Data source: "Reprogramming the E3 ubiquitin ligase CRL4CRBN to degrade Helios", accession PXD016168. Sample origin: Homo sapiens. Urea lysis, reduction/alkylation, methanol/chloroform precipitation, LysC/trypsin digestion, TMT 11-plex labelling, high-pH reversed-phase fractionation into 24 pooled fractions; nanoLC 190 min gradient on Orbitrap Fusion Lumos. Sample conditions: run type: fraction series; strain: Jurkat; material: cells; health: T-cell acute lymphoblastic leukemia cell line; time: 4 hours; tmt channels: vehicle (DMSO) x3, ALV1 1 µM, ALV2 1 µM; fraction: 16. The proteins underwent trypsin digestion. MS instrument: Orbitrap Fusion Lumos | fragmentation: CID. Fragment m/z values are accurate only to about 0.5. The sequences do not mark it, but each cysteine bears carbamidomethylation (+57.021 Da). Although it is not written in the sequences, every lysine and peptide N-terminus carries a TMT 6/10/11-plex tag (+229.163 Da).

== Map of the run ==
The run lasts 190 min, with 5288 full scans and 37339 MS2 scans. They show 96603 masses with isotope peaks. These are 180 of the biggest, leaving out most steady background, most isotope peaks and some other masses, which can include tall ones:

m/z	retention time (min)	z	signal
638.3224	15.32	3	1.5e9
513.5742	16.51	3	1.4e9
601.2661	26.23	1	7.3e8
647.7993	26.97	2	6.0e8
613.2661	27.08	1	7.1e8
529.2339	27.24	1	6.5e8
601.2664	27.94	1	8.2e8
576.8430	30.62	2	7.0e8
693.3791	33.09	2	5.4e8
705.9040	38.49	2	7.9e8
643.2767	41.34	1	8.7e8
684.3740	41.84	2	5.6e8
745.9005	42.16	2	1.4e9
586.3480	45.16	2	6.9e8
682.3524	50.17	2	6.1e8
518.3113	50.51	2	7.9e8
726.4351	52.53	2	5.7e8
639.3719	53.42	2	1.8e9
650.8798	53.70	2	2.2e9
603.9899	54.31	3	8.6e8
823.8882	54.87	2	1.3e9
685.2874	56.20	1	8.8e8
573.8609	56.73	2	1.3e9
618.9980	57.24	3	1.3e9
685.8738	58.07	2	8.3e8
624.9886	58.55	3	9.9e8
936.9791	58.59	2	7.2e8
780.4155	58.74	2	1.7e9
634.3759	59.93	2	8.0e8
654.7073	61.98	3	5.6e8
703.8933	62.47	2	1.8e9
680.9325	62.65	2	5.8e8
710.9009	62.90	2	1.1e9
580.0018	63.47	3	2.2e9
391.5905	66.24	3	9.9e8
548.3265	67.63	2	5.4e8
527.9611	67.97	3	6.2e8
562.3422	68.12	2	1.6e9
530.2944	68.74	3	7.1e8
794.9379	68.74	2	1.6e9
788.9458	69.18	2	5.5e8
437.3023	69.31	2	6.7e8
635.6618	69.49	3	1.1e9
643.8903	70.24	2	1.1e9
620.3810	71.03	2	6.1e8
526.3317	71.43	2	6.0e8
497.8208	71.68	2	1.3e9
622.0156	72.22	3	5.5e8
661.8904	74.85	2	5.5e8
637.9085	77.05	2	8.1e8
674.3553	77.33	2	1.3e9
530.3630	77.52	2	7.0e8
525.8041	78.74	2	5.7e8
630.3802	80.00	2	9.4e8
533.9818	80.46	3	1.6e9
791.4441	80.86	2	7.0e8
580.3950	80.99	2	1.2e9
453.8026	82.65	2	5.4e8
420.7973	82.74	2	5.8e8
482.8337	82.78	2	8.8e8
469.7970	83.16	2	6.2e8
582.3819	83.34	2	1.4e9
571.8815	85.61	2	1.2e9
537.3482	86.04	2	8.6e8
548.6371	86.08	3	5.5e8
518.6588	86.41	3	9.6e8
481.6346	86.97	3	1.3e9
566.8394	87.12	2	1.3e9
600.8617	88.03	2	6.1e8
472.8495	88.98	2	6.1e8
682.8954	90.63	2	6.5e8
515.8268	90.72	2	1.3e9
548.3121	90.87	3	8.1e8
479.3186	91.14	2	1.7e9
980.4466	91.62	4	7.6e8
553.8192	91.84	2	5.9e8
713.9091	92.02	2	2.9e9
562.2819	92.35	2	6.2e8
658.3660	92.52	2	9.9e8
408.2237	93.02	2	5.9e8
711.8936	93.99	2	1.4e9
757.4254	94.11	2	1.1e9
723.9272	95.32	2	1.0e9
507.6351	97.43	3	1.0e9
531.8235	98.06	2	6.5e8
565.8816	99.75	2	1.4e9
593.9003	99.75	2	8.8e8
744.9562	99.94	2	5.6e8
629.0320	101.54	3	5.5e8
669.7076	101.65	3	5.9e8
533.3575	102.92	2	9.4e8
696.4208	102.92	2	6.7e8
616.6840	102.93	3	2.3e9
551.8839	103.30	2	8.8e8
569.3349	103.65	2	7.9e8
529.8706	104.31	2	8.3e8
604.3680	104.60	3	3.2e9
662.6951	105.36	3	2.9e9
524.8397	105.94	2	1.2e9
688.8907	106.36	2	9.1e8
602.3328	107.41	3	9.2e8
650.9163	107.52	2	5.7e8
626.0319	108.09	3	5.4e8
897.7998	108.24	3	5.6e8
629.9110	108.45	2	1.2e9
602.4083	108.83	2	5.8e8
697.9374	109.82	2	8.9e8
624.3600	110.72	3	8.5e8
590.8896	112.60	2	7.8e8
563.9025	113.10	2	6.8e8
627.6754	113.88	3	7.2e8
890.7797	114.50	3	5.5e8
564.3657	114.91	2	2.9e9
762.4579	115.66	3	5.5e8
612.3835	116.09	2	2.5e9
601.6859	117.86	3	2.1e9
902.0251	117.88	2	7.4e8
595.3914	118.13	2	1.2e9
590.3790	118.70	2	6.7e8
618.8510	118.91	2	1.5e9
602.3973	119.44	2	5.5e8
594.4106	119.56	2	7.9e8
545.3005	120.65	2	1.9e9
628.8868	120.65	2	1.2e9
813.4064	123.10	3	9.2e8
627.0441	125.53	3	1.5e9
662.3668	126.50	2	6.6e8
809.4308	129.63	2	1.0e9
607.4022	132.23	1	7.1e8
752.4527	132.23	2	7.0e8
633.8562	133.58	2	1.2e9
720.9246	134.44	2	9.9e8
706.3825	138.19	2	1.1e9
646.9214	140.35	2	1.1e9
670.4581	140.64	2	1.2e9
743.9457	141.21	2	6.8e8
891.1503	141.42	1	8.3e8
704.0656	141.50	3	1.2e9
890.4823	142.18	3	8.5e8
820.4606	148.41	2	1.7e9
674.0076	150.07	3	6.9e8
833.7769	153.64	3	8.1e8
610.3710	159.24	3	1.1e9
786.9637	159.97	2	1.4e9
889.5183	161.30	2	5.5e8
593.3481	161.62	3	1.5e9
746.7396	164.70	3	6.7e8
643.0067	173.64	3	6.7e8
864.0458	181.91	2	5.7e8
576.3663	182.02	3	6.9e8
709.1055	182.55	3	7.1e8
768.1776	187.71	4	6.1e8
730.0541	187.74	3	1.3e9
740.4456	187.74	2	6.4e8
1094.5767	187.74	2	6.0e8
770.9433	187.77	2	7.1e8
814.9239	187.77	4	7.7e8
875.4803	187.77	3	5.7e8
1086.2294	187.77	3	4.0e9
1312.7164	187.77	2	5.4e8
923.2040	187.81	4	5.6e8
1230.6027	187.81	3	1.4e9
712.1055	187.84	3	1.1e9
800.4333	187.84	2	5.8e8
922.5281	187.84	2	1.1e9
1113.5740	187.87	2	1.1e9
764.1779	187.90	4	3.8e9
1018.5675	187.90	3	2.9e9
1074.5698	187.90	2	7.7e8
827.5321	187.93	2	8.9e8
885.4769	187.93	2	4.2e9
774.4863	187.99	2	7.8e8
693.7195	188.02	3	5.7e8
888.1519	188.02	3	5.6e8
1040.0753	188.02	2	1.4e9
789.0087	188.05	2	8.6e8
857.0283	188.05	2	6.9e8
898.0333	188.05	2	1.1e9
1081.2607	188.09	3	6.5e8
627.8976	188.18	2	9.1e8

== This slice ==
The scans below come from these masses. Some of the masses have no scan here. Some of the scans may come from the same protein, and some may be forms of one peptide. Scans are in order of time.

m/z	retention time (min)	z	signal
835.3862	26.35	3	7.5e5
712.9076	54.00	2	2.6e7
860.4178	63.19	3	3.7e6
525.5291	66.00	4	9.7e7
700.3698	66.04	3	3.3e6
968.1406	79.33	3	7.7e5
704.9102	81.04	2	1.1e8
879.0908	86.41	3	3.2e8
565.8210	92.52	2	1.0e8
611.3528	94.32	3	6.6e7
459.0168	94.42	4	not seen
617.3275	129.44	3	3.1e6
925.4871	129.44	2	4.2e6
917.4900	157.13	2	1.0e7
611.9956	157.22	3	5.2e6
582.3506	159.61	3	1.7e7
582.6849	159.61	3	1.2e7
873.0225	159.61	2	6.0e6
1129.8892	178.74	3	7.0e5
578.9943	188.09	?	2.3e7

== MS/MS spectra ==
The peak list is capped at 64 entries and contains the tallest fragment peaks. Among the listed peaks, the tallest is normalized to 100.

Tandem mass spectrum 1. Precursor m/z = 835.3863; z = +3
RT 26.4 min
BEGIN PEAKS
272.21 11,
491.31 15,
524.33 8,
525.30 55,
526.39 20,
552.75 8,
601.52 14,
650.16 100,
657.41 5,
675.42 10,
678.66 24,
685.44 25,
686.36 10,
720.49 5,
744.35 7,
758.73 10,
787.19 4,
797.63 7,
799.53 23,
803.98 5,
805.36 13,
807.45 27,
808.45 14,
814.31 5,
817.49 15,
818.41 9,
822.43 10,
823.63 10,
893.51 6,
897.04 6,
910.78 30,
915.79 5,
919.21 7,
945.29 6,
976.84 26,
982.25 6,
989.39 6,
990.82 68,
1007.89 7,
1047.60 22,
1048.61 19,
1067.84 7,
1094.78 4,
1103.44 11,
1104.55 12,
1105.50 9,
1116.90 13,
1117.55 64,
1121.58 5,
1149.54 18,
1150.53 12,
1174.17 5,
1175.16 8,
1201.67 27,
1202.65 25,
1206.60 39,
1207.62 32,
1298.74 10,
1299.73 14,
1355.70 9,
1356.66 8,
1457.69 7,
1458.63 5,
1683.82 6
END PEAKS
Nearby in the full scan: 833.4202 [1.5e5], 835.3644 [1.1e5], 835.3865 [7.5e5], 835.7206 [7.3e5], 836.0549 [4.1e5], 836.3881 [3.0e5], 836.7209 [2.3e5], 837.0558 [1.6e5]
Proposed sequence: SSSPSCPGCGPPGPGAHCPGVPR
Assignment confidence: 0.99
Source protein: Isoform 2 of 5'-nucleotidase domain-containing protein 2 (NT5DC2, Q9H857-2)
Explained peaks: 272.21 y(2), 491.31 b(3), 524.33 y(10)^2, 525.30 y(5), 526.39 y(5) isotope, 552.75 y(11)^2, 601.52 y(12)^2, 650.16 y(13)^2, 657.41 b(5)-H2O, 675.42 b(5), 678.66 y(14)^2, 685.44 y(6), 686.36 y(6) isotope, 720.49 b(13)-H2O^2, 758.73 y(15)^2, 787.19 y(16)^2, 797.63 b(15)-H2O^2, 805.36 y(7)-NH3, 807.45 a(6), 817.49 b(6)-H2O, 818.41 b(6)-H2O isotope, 822.43 y(7), 893.51 y(8), 910.78 b(17)^2, 915.79 y(18)^2, 989.39 b(8), 990.82 b(18)^2, 1047.60 y(10), 1067.84 b(20)^2, 1094.78 y(22)^2, 1104.55 y(11), 1105.50 y(11) isotope, 1116.90 b(21)^2, 1121.58 a(9), 1149.54 b(9), 1150.53 b(9) isotope, 1201.67 y(12), 1202.65 y(12) isotope, 1206.60 b(10), 1207.62 b(10) isotope, 1298.74 y(13), 1355.70 y(14), 1356.66 y(14) isotope, 1457.69 b(13), 1458.63 b(13) isotope

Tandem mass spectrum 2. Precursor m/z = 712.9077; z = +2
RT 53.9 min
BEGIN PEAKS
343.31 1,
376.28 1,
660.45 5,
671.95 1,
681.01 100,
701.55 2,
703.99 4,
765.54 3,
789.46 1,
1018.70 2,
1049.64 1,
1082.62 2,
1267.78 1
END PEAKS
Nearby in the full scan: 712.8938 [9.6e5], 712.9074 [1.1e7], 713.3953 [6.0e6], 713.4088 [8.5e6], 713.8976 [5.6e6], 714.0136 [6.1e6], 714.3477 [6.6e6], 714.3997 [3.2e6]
Proposed sequence: ITTDEM[+15.9949]IK
Assignment confidence: 0.90
Source protein: Sister chromatid cohesion protein PDS5 homolog A (PDS5A, Q29RF7)
Explained peaks: 343.31 b(1), 376.28 y(1), 660.45 b(4), 703.99 parent-H2O^2, 765.54 y(4), 789.46 b(5), 1049.64 b(7), 1082.62 y(7)

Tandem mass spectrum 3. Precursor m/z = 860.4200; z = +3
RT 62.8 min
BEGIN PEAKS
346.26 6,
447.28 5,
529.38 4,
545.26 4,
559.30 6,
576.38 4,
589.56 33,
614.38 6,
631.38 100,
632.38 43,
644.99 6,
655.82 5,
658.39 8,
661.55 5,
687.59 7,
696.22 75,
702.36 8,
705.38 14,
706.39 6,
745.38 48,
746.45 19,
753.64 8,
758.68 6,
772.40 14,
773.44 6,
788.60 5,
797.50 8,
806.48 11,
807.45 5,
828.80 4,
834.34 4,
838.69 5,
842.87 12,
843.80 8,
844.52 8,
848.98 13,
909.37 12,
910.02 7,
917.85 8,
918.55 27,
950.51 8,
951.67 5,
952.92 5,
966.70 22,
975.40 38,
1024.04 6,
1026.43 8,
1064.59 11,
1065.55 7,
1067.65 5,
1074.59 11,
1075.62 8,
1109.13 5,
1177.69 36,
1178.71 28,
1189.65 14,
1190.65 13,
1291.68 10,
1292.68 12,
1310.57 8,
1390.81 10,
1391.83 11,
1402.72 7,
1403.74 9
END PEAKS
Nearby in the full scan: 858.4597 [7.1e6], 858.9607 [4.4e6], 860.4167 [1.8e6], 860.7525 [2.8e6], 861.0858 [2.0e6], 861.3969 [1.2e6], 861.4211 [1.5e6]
Proposed sequence: STGTETGSNINVN[+0.9840]SELNPSTGNR
Assignment confidence: 0.70
Other candidates: STGTETGSNINVNSELN[+0.9840]PSTGNR (confidence 0.20); STGTETGSNIN[+0.9840]VNSELNPSTGNR (confidence 0.05)
The fragments leave the site open.
Source protein: Sister chromatid cohesion protein PDS5 homolog A (PDS5A, Q29RF7)
Explained peaks, assuming the first: 346.26 y(3), 447.28 y(4), 576.38 b(4), 589.56 b(10)^2, 614.38 y(6)-NH3, 631.38 y(6), 632.38 y(6) isotope, 644.99 y(12)^2, 696.22 b(12)^2, 705.38 b(5), 706.39 b(5) isotope, 745.38 y(7), 746.45 y(7) isotope, 753.64 b(13)^2, 758.68 y(14)^2, 806.48 b(6), 807.45 b(6) isotope, 950.51 b(8), 951.67 b(8) isotope, 975.40 b(17)^2, 1064.59 b(9), 1065.55 b(9) isotope, 1074.59 y(10), 1075.62 y(10) isotope, 1177.69 b(10), 1178.71 b(10) isotope, 1189.65 y(11), 1291.68 b(11), 1390.81 b(12), 1402.72 y(13)

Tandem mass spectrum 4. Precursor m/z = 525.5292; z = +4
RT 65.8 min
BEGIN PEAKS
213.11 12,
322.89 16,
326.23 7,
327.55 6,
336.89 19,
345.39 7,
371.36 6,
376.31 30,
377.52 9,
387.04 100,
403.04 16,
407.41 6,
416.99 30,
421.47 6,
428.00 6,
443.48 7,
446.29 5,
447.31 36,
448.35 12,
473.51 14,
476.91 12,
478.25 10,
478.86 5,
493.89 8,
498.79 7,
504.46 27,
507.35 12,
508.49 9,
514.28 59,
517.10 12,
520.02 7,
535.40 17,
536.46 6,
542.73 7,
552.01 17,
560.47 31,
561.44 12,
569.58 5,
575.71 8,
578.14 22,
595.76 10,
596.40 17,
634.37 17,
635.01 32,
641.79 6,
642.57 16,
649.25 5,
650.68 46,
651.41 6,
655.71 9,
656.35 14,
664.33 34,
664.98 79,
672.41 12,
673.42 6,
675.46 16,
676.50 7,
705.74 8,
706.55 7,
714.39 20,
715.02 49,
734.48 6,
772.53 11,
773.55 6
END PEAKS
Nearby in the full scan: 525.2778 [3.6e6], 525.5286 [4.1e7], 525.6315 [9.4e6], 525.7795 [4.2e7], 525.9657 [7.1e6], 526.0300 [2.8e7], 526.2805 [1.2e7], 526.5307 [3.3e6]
Proposed sequence: FASHCLMNHPDLAK
Assignment confidence: 0.99
Source protein: Sister chromatid cohesion protein PDS5 homolog A (PDS5A, Q29RF7) (or a close relative)
Explained peaks: 336.89 b(4)^2, 376.31 y(1), 387.04 y(5)^2, 416.99 b(5)^2, 447.31 y(2), 473.51 b(6)^2, 476.91 y(10)^3, 507.35 a(3), 514.28 b(11)^3, 535.40 b(3), 536.46 b(3) isotope, 560.47 y(3), 561.44 y(3) isotope, 578.14 y(8)^2, 595.76 b(8)^2, 634.37 y(9)^2, 664.33 b(9)^2, 672.41 b(4), 673.42 b(4) isotope, 675.46 y(4), 676.50 y(4) isotope, 714.39 y(10)^2, 772.53 y(5), 773.55 y(5) isotope

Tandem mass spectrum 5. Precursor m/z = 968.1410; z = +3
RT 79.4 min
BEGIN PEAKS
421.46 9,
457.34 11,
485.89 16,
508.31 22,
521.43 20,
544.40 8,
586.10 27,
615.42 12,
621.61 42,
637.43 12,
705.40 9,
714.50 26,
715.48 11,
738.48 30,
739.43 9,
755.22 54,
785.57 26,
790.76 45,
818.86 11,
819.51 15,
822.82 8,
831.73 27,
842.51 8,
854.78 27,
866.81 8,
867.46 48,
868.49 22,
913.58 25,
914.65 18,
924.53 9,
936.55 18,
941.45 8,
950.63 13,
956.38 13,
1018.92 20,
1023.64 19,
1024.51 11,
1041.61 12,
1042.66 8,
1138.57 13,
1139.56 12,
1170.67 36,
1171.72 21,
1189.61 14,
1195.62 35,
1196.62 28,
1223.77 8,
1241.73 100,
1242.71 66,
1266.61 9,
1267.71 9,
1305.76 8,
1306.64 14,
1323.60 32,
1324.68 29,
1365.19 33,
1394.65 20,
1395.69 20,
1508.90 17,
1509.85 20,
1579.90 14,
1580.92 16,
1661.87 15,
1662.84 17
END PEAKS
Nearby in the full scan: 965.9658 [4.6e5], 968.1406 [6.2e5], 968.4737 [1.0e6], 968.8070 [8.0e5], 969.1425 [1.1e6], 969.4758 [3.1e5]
Proposed sequence: GDAAAVAGAGAEAPAVAGAGDGVETESM[+15.9949]VR
Assignment confidence: 0.99
Source protein: Zinc finger protein Rlf (RLF, Q13129)
Explained peaks: 421.46 y(3), 508.31 y(4), 544.40 b(4), 615.42 b(5), 621.61 b(13)^2, 637.43 y(5), 705.40 b(15)^2, 714.50 b(6), 715.48 b(6) isotope, 738.48 y(6), 739.43 y(6) isotope, 755.22 b(16)^2, 785.57 b(7), 790.76 b(17)^2, 831.73 y(17)^2, 842.51 b(8), 854.78 b(19)^2, 867.46 y(7), 868.49 y(7) isotope, 913.58 b(9), 914.65 b(9) isotope, 1018.92 b(23)^2, 1023.64 y(9) or b(11)-H2O, 1041.61 b(11), 1042.66 b(11) isotope, 1138.57 y(10), 1170.67 b(12), 1171.72 b(12) isotope, 1195.62 y(11), 1196.62 y(11) isotope, 1223.77 b(13)-H2O, 1241.73 b(13) or b(27)^2, 1266.61 y(12), 1267.71 y(12) isotope, 1323.60 y(13), 1324.68 y(13) isotope, 1394.65 y(14), 1395.69 y(14) isotope, 1508.90 b(16), 1509.85 b(16) isotope, 1579.90 b(17), 1580.92 b(17) isotope, 1661.87 y(17), 1662.84 y(17) isotope

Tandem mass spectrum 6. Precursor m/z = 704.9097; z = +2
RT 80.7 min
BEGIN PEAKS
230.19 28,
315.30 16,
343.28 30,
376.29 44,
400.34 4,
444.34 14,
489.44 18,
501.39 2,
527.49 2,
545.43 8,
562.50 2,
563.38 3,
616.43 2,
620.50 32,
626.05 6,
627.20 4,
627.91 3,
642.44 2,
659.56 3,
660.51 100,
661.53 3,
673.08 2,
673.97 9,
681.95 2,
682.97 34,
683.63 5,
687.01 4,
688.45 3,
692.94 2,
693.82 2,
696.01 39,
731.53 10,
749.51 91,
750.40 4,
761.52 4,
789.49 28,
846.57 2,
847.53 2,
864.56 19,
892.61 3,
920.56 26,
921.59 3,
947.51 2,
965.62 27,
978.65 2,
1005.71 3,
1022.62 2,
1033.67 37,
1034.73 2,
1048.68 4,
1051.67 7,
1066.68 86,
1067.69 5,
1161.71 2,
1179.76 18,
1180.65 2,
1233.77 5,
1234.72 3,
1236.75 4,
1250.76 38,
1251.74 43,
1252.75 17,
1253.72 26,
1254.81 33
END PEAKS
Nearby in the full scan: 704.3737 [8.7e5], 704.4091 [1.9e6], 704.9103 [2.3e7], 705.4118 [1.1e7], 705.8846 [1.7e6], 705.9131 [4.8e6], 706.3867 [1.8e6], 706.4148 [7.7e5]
Against scan 2, this peptide measures about 16.00 Da lighter. The peaks in common include scan 2's b(1), b(4), b(5) and y(1). Moved by the same mass: scan 2's b(7) to 1033.67, y(4) to 749.51, y(7) to 1066.68.
Proposed sequence: ITTDEMIK
Assignment confidence: 0.99
Source protein: Sister chromatid cohesion protein PDS5 homolog A (PDS5A, Q29RF7)
Explained peaks: 315.30 a(1), 343.28 b(1), 376.29 y(1), 444.34 b(2), 489.44 y(2), 527.49 b(3)-H2O, 545.43 b(3), 620.50 y(3), 642.44 b(4)-H2O, 660.51 b(4), 661.53 b(4) isotope, 696.01 parent-H2O^2, 731.53 y(4)-H2O, 749.51 y(4), 750.40 y(4) isotope, 761.52 a(5), 789.49 b(5), 846.57 y(5)-H2O, 864.56 y(5), 892.61 a(6), 920.56 b(6), 921.59 b(6) isotope, 965.62 y(6), 1005.71 a(7), 1033.67 b(7), 1034.73 b(7) isotope, 1048.68 y(7)-H2O, 1066.68 y(7), 1067.69 y(7) isotope

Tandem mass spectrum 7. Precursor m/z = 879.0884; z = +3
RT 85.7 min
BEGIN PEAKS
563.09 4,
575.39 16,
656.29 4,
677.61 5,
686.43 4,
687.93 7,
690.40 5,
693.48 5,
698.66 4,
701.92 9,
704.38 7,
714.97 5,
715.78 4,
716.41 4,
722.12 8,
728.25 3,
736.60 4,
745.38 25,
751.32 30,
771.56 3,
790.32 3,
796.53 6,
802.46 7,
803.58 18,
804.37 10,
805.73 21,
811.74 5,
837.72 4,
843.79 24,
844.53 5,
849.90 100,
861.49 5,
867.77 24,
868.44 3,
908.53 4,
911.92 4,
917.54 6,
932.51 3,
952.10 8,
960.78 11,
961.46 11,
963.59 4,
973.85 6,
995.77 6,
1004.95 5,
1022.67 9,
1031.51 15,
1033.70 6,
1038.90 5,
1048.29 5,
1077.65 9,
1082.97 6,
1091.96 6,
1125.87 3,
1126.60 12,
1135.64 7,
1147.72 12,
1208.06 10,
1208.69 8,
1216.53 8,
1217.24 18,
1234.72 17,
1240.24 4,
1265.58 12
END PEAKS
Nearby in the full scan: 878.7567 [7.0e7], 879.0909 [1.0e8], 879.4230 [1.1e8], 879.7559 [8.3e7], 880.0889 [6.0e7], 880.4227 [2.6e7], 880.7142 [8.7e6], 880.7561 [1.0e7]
Proposed sequence: none found

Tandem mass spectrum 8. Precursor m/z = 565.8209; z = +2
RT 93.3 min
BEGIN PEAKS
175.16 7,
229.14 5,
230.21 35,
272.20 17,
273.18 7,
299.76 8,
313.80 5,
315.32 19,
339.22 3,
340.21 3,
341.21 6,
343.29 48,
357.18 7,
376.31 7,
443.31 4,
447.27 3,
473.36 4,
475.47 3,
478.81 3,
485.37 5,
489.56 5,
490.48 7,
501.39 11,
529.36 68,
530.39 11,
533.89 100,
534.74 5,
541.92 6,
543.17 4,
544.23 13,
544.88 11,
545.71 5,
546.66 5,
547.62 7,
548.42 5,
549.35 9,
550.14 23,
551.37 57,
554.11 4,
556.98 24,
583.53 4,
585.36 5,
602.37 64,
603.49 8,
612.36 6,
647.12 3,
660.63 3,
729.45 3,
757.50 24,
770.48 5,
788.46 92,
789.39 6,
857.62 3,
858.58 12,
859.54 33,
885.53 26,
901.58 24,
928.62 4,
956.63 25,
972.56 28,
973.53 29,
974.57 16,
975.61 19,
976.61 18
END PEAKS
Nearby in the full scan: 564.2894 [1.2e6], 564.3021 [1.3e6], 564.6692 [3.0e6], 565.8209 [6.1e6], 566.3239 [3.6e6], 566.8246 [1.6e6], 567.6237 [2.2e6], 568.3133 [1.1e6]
Proposed sequence: LWPMQAR
Assignment confidence: 0.75
Source protein: Ubiquitin carboxyl-terminal hydrolase 7 (USP7, Q93009), if the peptide is right
Explained peaks: 175.16 y(1), 229.14 y(2)-NH3, 315.32 a(1), 343.29 b(1), 357.18 y(3)-NH3, 501.39 a(2), 529.36 b(2), 530.39 b(2) isotope, 556.98 parent-H2O^2, 585.36 y(5)-NH3, 602.37 y(5), 603.49 y(5) isotope, 729.45 a(4), 757.50 b(4), 770.48 y(6)-H2O, 788.46 y(6), 789.39 y(6) isotope, 885.53 b(5), 928.62 a(6), 956.63 b(6)

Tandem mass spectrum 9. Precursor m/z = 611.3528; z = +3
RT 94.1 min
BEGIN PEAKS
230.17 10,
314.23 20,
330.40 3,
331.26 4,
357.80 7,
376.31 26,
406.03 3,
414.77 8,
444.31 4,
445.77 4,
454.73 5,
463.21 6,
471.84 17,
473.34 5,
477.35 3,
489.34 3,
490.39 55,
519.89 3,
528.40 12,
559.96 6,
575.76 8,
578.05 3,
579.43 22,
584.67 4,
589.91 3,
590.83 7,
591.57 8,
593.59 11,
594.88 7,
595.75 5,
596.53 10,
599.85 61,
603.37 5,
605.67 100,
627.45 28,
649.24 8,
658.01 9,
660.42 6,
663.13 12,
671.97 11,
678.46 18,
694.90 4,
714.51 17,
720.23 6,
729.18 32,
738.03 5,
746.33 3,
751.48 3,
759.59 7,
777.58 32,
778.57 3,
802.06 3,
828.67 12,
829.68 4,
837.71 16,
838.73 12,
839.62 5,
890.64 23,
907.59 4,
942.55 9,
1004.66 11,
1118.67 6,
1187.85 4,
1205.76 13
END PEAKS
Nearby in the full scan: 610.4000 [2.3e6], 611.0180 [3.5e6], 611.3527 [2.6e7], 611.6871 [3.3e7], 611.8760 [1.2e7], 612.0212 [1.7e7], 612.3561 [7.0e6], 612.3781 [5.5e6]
Proposed sequence: TLFSVINNSHNK
Assignment confidence: 0.99
Source protein: Sister chromatid cohesion protein PDS5 homolog A (PDS5A, Q29RF7)
Explained peaks: 314.23 y(3)^2, 331.26 b(1), 357.80 y(4)^2, 376.31 y(1), 414.77 y(5)^2 or y(9)^3, 444.31 b(2), 445.77 b(6)^2, 471.84 y(6)^2, 473.34 y(2)-NH3, 490.39 y(2), 528.40 y(7)^2, 559.96 b(8)^2, 578.05 y(8)^2, 591.57 b(3), 603.37 b(9)^2, 605.67 parent-H2O^3, 627.45 y(3), 660.42 b(4)-H2O, 663.13 b(10)-H2O^2, 671.97 b(10)^2, 678.46 b(4), 694.90 y(10)^2, 714.51 y(4), 729.18 b(11)^2, 751.48 y(11)^2, 759.59 b(5)-H2O, 777.58 b(5), 778.57 b(5) isotope, 828.67 y(5), 829.68 y(5) isotope, 890.64 b(6), 942.55 y(6), 1004.66 b(7), 1118.67 b(8), 1205.76 b(9)

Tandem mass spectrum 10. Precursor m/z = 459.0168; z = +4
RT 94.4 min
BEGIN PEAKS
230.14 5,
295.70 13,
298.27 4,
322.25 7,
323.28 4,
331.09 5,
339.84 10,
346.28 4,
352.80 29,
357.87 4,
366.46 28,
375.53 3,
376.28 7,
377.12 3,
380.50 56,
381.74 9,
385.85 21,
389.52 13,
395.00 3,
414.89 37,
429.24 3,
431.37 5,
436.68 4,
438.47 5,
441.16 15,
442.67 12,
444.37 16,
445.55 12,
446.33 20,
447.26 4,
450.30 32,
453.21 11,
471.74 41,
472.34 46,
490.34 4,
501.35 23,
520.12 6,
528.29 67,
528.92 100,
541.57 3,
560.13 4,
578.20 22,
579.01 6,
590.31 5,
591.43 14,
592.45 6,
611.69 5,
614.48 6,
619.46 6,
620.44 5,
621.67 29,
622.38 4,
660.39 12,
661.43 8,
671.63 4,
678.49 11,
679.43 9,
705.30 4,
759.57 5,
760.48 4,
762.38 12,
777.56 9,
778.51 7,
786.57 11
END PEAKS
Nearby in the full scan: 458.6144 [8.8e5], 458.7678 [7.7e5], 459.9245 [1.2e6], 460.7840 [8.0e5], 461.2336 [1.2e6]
Proposed sequence: TLFSVINNSHNK via the M+1 peak
Assignment confidence: 0.99
Source protein: Sister chromatid cohesion protein PDS5 homolog A (PDS5A, Q29RF7)
Explained peaks: 331.09 b(1), 352.80 y(7)^3, 376.28 y(1), 385.85 y(8)^3, 414.89 y(9)^3 or y(5)^2, 444.37 b(2), 471.74 y(6)^2, 490.34 y(2), 528.29 y(7)^2, 578.20 y(8)^2, 591.43 b(3), 592.45 b(3) isotope, 621.67 y(9)^2, 660.39 b(4)-H2O, 678.49 b(4), 777.56 b(5)

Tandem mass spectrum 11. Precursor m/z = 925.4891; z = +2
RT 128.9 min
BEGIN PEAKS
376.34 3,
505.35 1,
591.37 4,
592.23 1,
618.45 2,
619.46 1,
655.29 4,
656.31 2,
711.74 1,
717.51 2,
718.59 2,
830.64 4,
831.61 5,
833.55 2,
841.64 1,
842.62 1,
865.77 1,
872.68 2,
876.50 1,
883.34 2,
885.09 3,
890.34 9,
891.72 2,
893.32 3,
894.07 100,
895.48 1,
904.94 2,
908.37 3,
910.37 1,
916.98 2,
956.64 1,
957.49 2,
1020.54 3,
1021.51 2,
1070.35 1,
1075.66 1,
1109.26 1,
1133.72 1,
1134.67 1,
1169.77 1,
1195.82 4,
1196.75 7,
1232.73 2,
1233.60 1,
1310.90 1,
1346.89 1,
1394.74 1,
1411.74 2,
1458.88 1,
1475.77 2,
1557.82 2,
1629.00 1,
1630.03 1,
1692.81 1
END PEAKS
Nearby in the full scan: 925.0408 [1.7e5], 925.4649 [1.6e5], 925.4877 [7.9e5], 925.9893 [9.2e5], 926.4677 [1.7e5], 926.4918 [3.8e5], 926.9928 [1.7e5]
Proposed sequence: YM[+15.9949]DSYDIVLEK
Assignment confidence: 0.90
Source protein: 7-methylguanosine phosphate-specific 5'-nucleotidase (NT5C3B, Q969T7)
Explained peaks: 376.34 y(1), 505.35 y(2), 618.45 y(3), 619.46 y(3) isotope, 655.29 b(3), 656.31 b(3) isotope, 717.51 y(4), 830.64 y(5), 1020.54 b(6), 1021.51 b(6) isotope, 1195.82 y(8)

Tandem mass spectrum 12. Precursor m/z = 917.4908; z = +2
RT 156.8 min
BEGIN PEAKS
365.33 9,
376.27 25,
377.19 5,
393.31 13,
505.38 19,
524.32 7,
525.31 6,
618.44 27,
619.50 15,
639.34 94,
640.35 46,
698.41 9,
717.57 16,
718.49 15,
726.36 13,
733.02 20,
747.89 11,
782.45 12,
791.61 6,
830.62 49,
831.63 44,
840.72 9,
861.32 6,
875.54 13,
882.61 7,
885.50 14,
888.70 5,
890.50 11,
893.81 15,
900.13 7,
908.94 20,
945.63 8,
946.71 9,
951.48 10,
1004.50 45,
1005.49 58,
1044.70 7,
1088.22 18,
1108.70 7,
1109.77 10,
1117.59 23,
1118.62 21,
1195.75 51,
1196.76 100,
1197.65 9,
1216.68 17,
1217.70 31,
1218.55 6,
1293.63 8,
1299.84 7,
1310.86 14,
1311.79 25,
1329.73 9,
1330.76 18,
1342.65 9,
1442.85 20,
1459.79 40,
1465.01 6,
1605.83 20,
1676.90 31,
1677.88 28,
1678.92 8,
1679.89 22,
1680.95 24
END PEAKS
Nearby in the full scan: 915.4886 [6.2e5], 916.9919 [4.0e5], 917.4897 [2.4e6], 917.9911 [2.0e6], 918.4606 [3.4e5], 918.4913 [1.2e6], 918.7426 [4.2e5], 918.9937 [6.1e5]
Compared with scan 11, the neutral mass is about 16.00 Da lighter. The peaks in common include scan 11's y(1), y(2), y(3), y(4), y(5) and y(8). Moved by the same mass: scan 11's b(3) to 639.34, b(6) to 1004.50.
Proposed sequence: YMDSYDIVLEK
Assignment confidence: 0.99
Source protein: 7-methylguanosine phosphate-specific 5'-nucleotidase (NT5C3B, Q969T7)
Explained peaks: 365.33 a(1), 376.27 y(1), 377.19 y(1) isotope, 393.31 b(1), 505.38 y(2), 524.32 b(2), 618.44 y(3), 639.34 b(3), 640.35 b(3) isotope, 698.41 a(4), 717.57 y(4), 726.36 b(4), 830.62 y(5), 945.63 y(6), 1004.50 b(6), 1108.70 y(7), 1117.59 b(7), 1195.75 y(8), 1216.68 b(8), 1293.63 y(9)-NH3, 1310.86 y(9), 1311.79 b(9)-H2O, 1329.73 b(9)

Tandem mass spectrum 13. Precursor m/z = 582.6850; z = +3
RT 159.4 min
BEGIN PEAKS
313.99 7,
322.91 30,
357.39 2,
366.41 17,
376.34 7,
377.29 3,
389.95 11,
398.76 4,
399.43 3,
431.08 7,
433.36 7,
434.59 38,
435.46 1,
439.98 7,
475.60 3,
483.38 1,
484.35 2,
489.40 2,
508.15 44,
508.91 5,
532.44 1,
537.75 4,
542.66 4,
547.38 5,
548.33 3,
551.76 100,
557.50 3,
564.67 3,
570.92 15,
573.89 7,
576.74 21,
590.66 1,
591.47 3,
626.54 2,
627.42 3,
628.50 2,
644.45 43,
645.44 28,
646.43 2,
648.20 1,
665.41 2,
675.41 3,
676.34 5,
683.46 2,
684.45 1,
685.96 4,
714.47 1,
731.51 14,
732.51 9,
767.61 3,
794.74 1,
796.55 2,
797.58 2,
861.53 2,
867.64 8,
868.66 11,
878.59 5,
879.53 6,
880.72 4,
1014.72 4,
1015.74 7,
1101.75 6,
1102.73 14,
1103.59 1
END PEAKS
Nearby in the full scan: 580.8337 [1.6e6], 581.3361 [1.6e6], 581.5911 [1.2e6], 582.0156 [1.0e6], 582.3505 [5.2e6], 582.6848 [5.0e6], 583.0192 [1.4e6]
Proposed sequence: GPVLSLAFSPNGK via the M+1 peak
Assignment confidence: 0.99
Source protein: TAF5-like RNA polymerase II p300/CBP-associated factor-associated factor 65 kDa subunit 5L (TAF5L, O75529)
Explained peaks: 322.91 y(4)^2, 366.41 y(5)^2, 376.34 y(1), 389.95 b(6)-H2O^2, 433.36 y(2), 434.59 b(7)^2, 439.98 y(6)^2, 483.38 b(3), 508.15 b(8)^2, 547.38 y(3), 551.76 b(9)^2, 576.74 parent-H2O^3, 627.42 y(4)-NH3, 644.45 y(4), 683.46 b(5), 731.51 y(5), 796.55 b(6), 867.64 b(7), 878.59 y(6), 1014.72 b(8), 1101.75 b(9)

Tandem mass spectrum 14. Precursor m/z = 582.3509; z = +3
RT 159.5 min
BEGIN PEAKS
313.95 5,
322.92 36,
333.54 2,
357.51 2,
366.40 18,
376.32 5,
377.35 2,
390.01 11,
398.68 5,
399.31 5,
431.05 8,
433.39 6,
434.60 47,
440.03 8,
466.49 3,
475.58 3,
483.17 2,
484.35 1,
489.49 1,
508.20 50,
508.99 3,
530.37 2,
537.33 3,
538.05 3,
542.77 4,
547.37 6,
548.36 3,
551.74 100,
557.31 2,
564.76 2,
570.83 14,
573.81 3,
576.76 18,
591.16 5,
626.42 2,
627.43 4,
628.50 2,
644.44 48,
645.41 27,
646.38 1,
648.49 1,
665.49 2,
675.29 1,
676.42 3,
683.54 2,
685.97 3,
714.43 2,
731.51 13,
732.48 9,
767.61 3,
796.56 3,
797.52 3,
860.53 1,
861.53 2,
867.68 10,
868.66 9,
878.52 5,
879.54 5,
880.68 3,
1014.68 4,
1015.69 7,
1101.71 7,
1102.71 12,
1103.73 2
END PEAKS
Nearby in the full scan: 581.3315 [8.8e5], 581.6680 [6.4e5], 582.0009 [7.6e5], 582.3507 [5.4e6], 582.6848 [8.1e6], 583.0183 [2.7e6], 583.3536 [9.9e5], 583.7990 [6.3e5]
Proposed sequence: GPVLSLAFSPNGK
Assignment confidence: 0.99
Source protein: TAF5-like RNA polymerase II p300/CBP-associated factor-associated factor 65 kDa subunit 5L (TAF5L, O75529)
Explained peaks: 322.92 y(4)^2, 366.40 y(5)^2, 376.32 y(1), 377.35 y(1) isotope, 390.01 b(6)-H2O^2, 431.05 y(6)-H2O^2, 433.39 y(2), 434.60 b(7)^2, 440.03 y(6)^2, 508.20 b(8)^2, 547.37 y(3), 551.74 b(9)^2, 576.76 parent-H2O^3, 626.42 y(4)-H2O, 627.43 y(4)-NH3, 628.50 y(4)-NH3 isotope, 644.44 y(4), 645.41 y(4) isotope, 665.49 b(5)-H2O, 676.42 b(12)-H2O^2, 683.54 b(5), 731.51 y(5), 796.56 b(6), 867.68 b(7), 878.52 y(6), 1014.68 b(8), 1101.71 b(9)

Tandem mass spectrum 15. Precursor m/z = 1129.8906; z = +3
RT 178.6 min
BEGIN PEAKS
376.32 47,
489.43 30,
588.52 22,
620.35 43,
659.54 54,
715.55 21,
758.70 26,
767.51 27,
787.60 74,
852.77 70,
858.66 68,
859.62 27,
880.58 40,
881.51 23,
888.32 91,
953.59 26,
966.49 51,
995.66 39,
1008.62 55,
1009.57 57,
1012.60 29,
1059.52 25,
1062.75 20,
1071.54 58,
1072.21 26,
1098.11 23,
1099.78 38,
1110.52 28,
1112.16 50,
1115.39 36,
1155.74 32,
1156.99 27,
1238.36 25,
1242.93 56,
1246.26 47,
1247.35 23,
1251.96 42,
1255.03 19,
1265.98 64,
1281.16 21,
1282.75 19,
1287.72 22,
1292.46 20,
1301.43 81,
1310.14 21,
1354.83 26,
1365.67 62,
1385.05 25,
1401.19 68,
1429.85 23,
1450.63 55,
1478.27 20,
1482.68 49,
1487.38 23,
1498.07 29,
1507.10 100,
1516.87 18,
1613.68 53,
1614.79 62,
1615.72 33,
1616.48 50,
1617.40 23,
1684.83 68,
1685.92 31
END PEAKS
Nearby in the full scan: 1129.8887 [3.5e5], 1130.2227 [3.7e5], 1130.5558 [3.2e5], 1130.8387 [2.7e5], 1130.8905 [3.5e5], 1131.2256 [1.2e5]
Proposed sequence: SVGFFLQCNAESDSTSWSCHAQAVLK
Assignment confidence: 0.99
Source protein: Ubiquitin carboxyl-terminal hydrolase 7 (USP7, Q93009)
Explained peaks: 376.32 y(1), 489.43 y(2), 588.52 y(3), 620.35 b(4), 659.54 y(4), 758.70 y(11)^2, 767.51 b(5), 787.60 y(5), 852.77 y(13)^2, 858.66 y(6), 859.62 y(6) isotope, 880.58 b(6), 881.51 b(6) isotope, 953.59 y(15)^2, 995.66 y(7), 1008.62 b(7), 1110.52 y(18)^2, 1155.74 y(8), 1255.03 y(20)^2, 1265.98 b(20)^2, 1282.75 b(9), 1301.43 b(21)^2, 1385.05 y(22)^2, 1450.63 b(24)^2, 1482.68 b(11), 1507.10 b(25)^2, 1684.83 b(13), 1685.92 b(13) isotope

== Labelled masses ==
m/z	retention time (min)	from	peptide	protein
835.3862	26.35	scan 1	SSSPSCPGCGPPGPGAHCPGVPR	NT5DC2
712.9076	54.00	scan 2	ITTDEM[+15.9949]IK	PDS5A
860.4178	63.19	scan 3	STGTETGSNINVN[+0.9840]SELNPSTGNR (site uncertain)	PDS5A
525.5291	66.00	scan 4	FASHCLMNHPDLAK	PDS5A (or a close relative)
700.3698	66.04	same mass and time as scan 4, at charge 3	FASHCLMNHPDLAK	PDS5A (or a close relative)
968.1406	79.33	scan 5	GDAAAVAGAGAEAPAVAGAGDGVETESM[+15.9949]VR	RLF
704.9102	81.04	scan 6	ITTDEMIK	PDS5A
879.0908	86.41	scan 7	not assigned	-
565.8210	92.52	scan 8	LWPMQAR (uncertain)	USP7, if the peptide is right
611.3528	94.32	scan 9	TLFSVINNSHNK	PDS5A
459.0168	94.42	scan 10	TLFSVINNSHNK via the M+1 peak	PDS5A
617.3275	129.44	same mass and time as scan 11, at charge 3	YM[+15.9949]DSYDIVLEK	NT5C3B
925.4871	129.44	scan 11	YM[+15.9949]DSYDIVLEK	NT5C3B
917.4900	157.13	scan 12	YMDSYDIVLEK	NT5C3B
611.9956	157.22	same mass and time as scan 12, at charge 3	YMDSYDIVLEK	NT5C3B
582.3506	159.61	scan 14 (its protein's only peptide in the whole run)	GPVLSLAFSPNGK	TAF5L (rests on one peptide)
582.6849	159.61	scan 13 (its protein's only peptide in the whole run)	GPVLSLAFSPNGK via the M+1 peak	TAF5L (rests on one peptide)
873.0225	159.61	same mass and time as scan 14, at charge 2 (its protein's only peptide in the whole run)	GPVLSLAFSPNGK	TAF5L (rests on one peptide)
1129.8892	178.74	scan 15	SVGFFLQCNAESDSTSWSCHAQAVLK	USP7
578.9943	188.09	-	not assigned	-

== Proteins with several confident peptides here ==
- Scans 2, 3, 4, 6, 9 and 10: 4 peptides of Sister chromatid cohesion protein PDS5 homolog A (PDS5A, Q29RF7). These scans cover residues 36-43, 170-181, 346-359 and 1159-1181 of its 1337 residues. 1 of the peptides could also come from a close relative.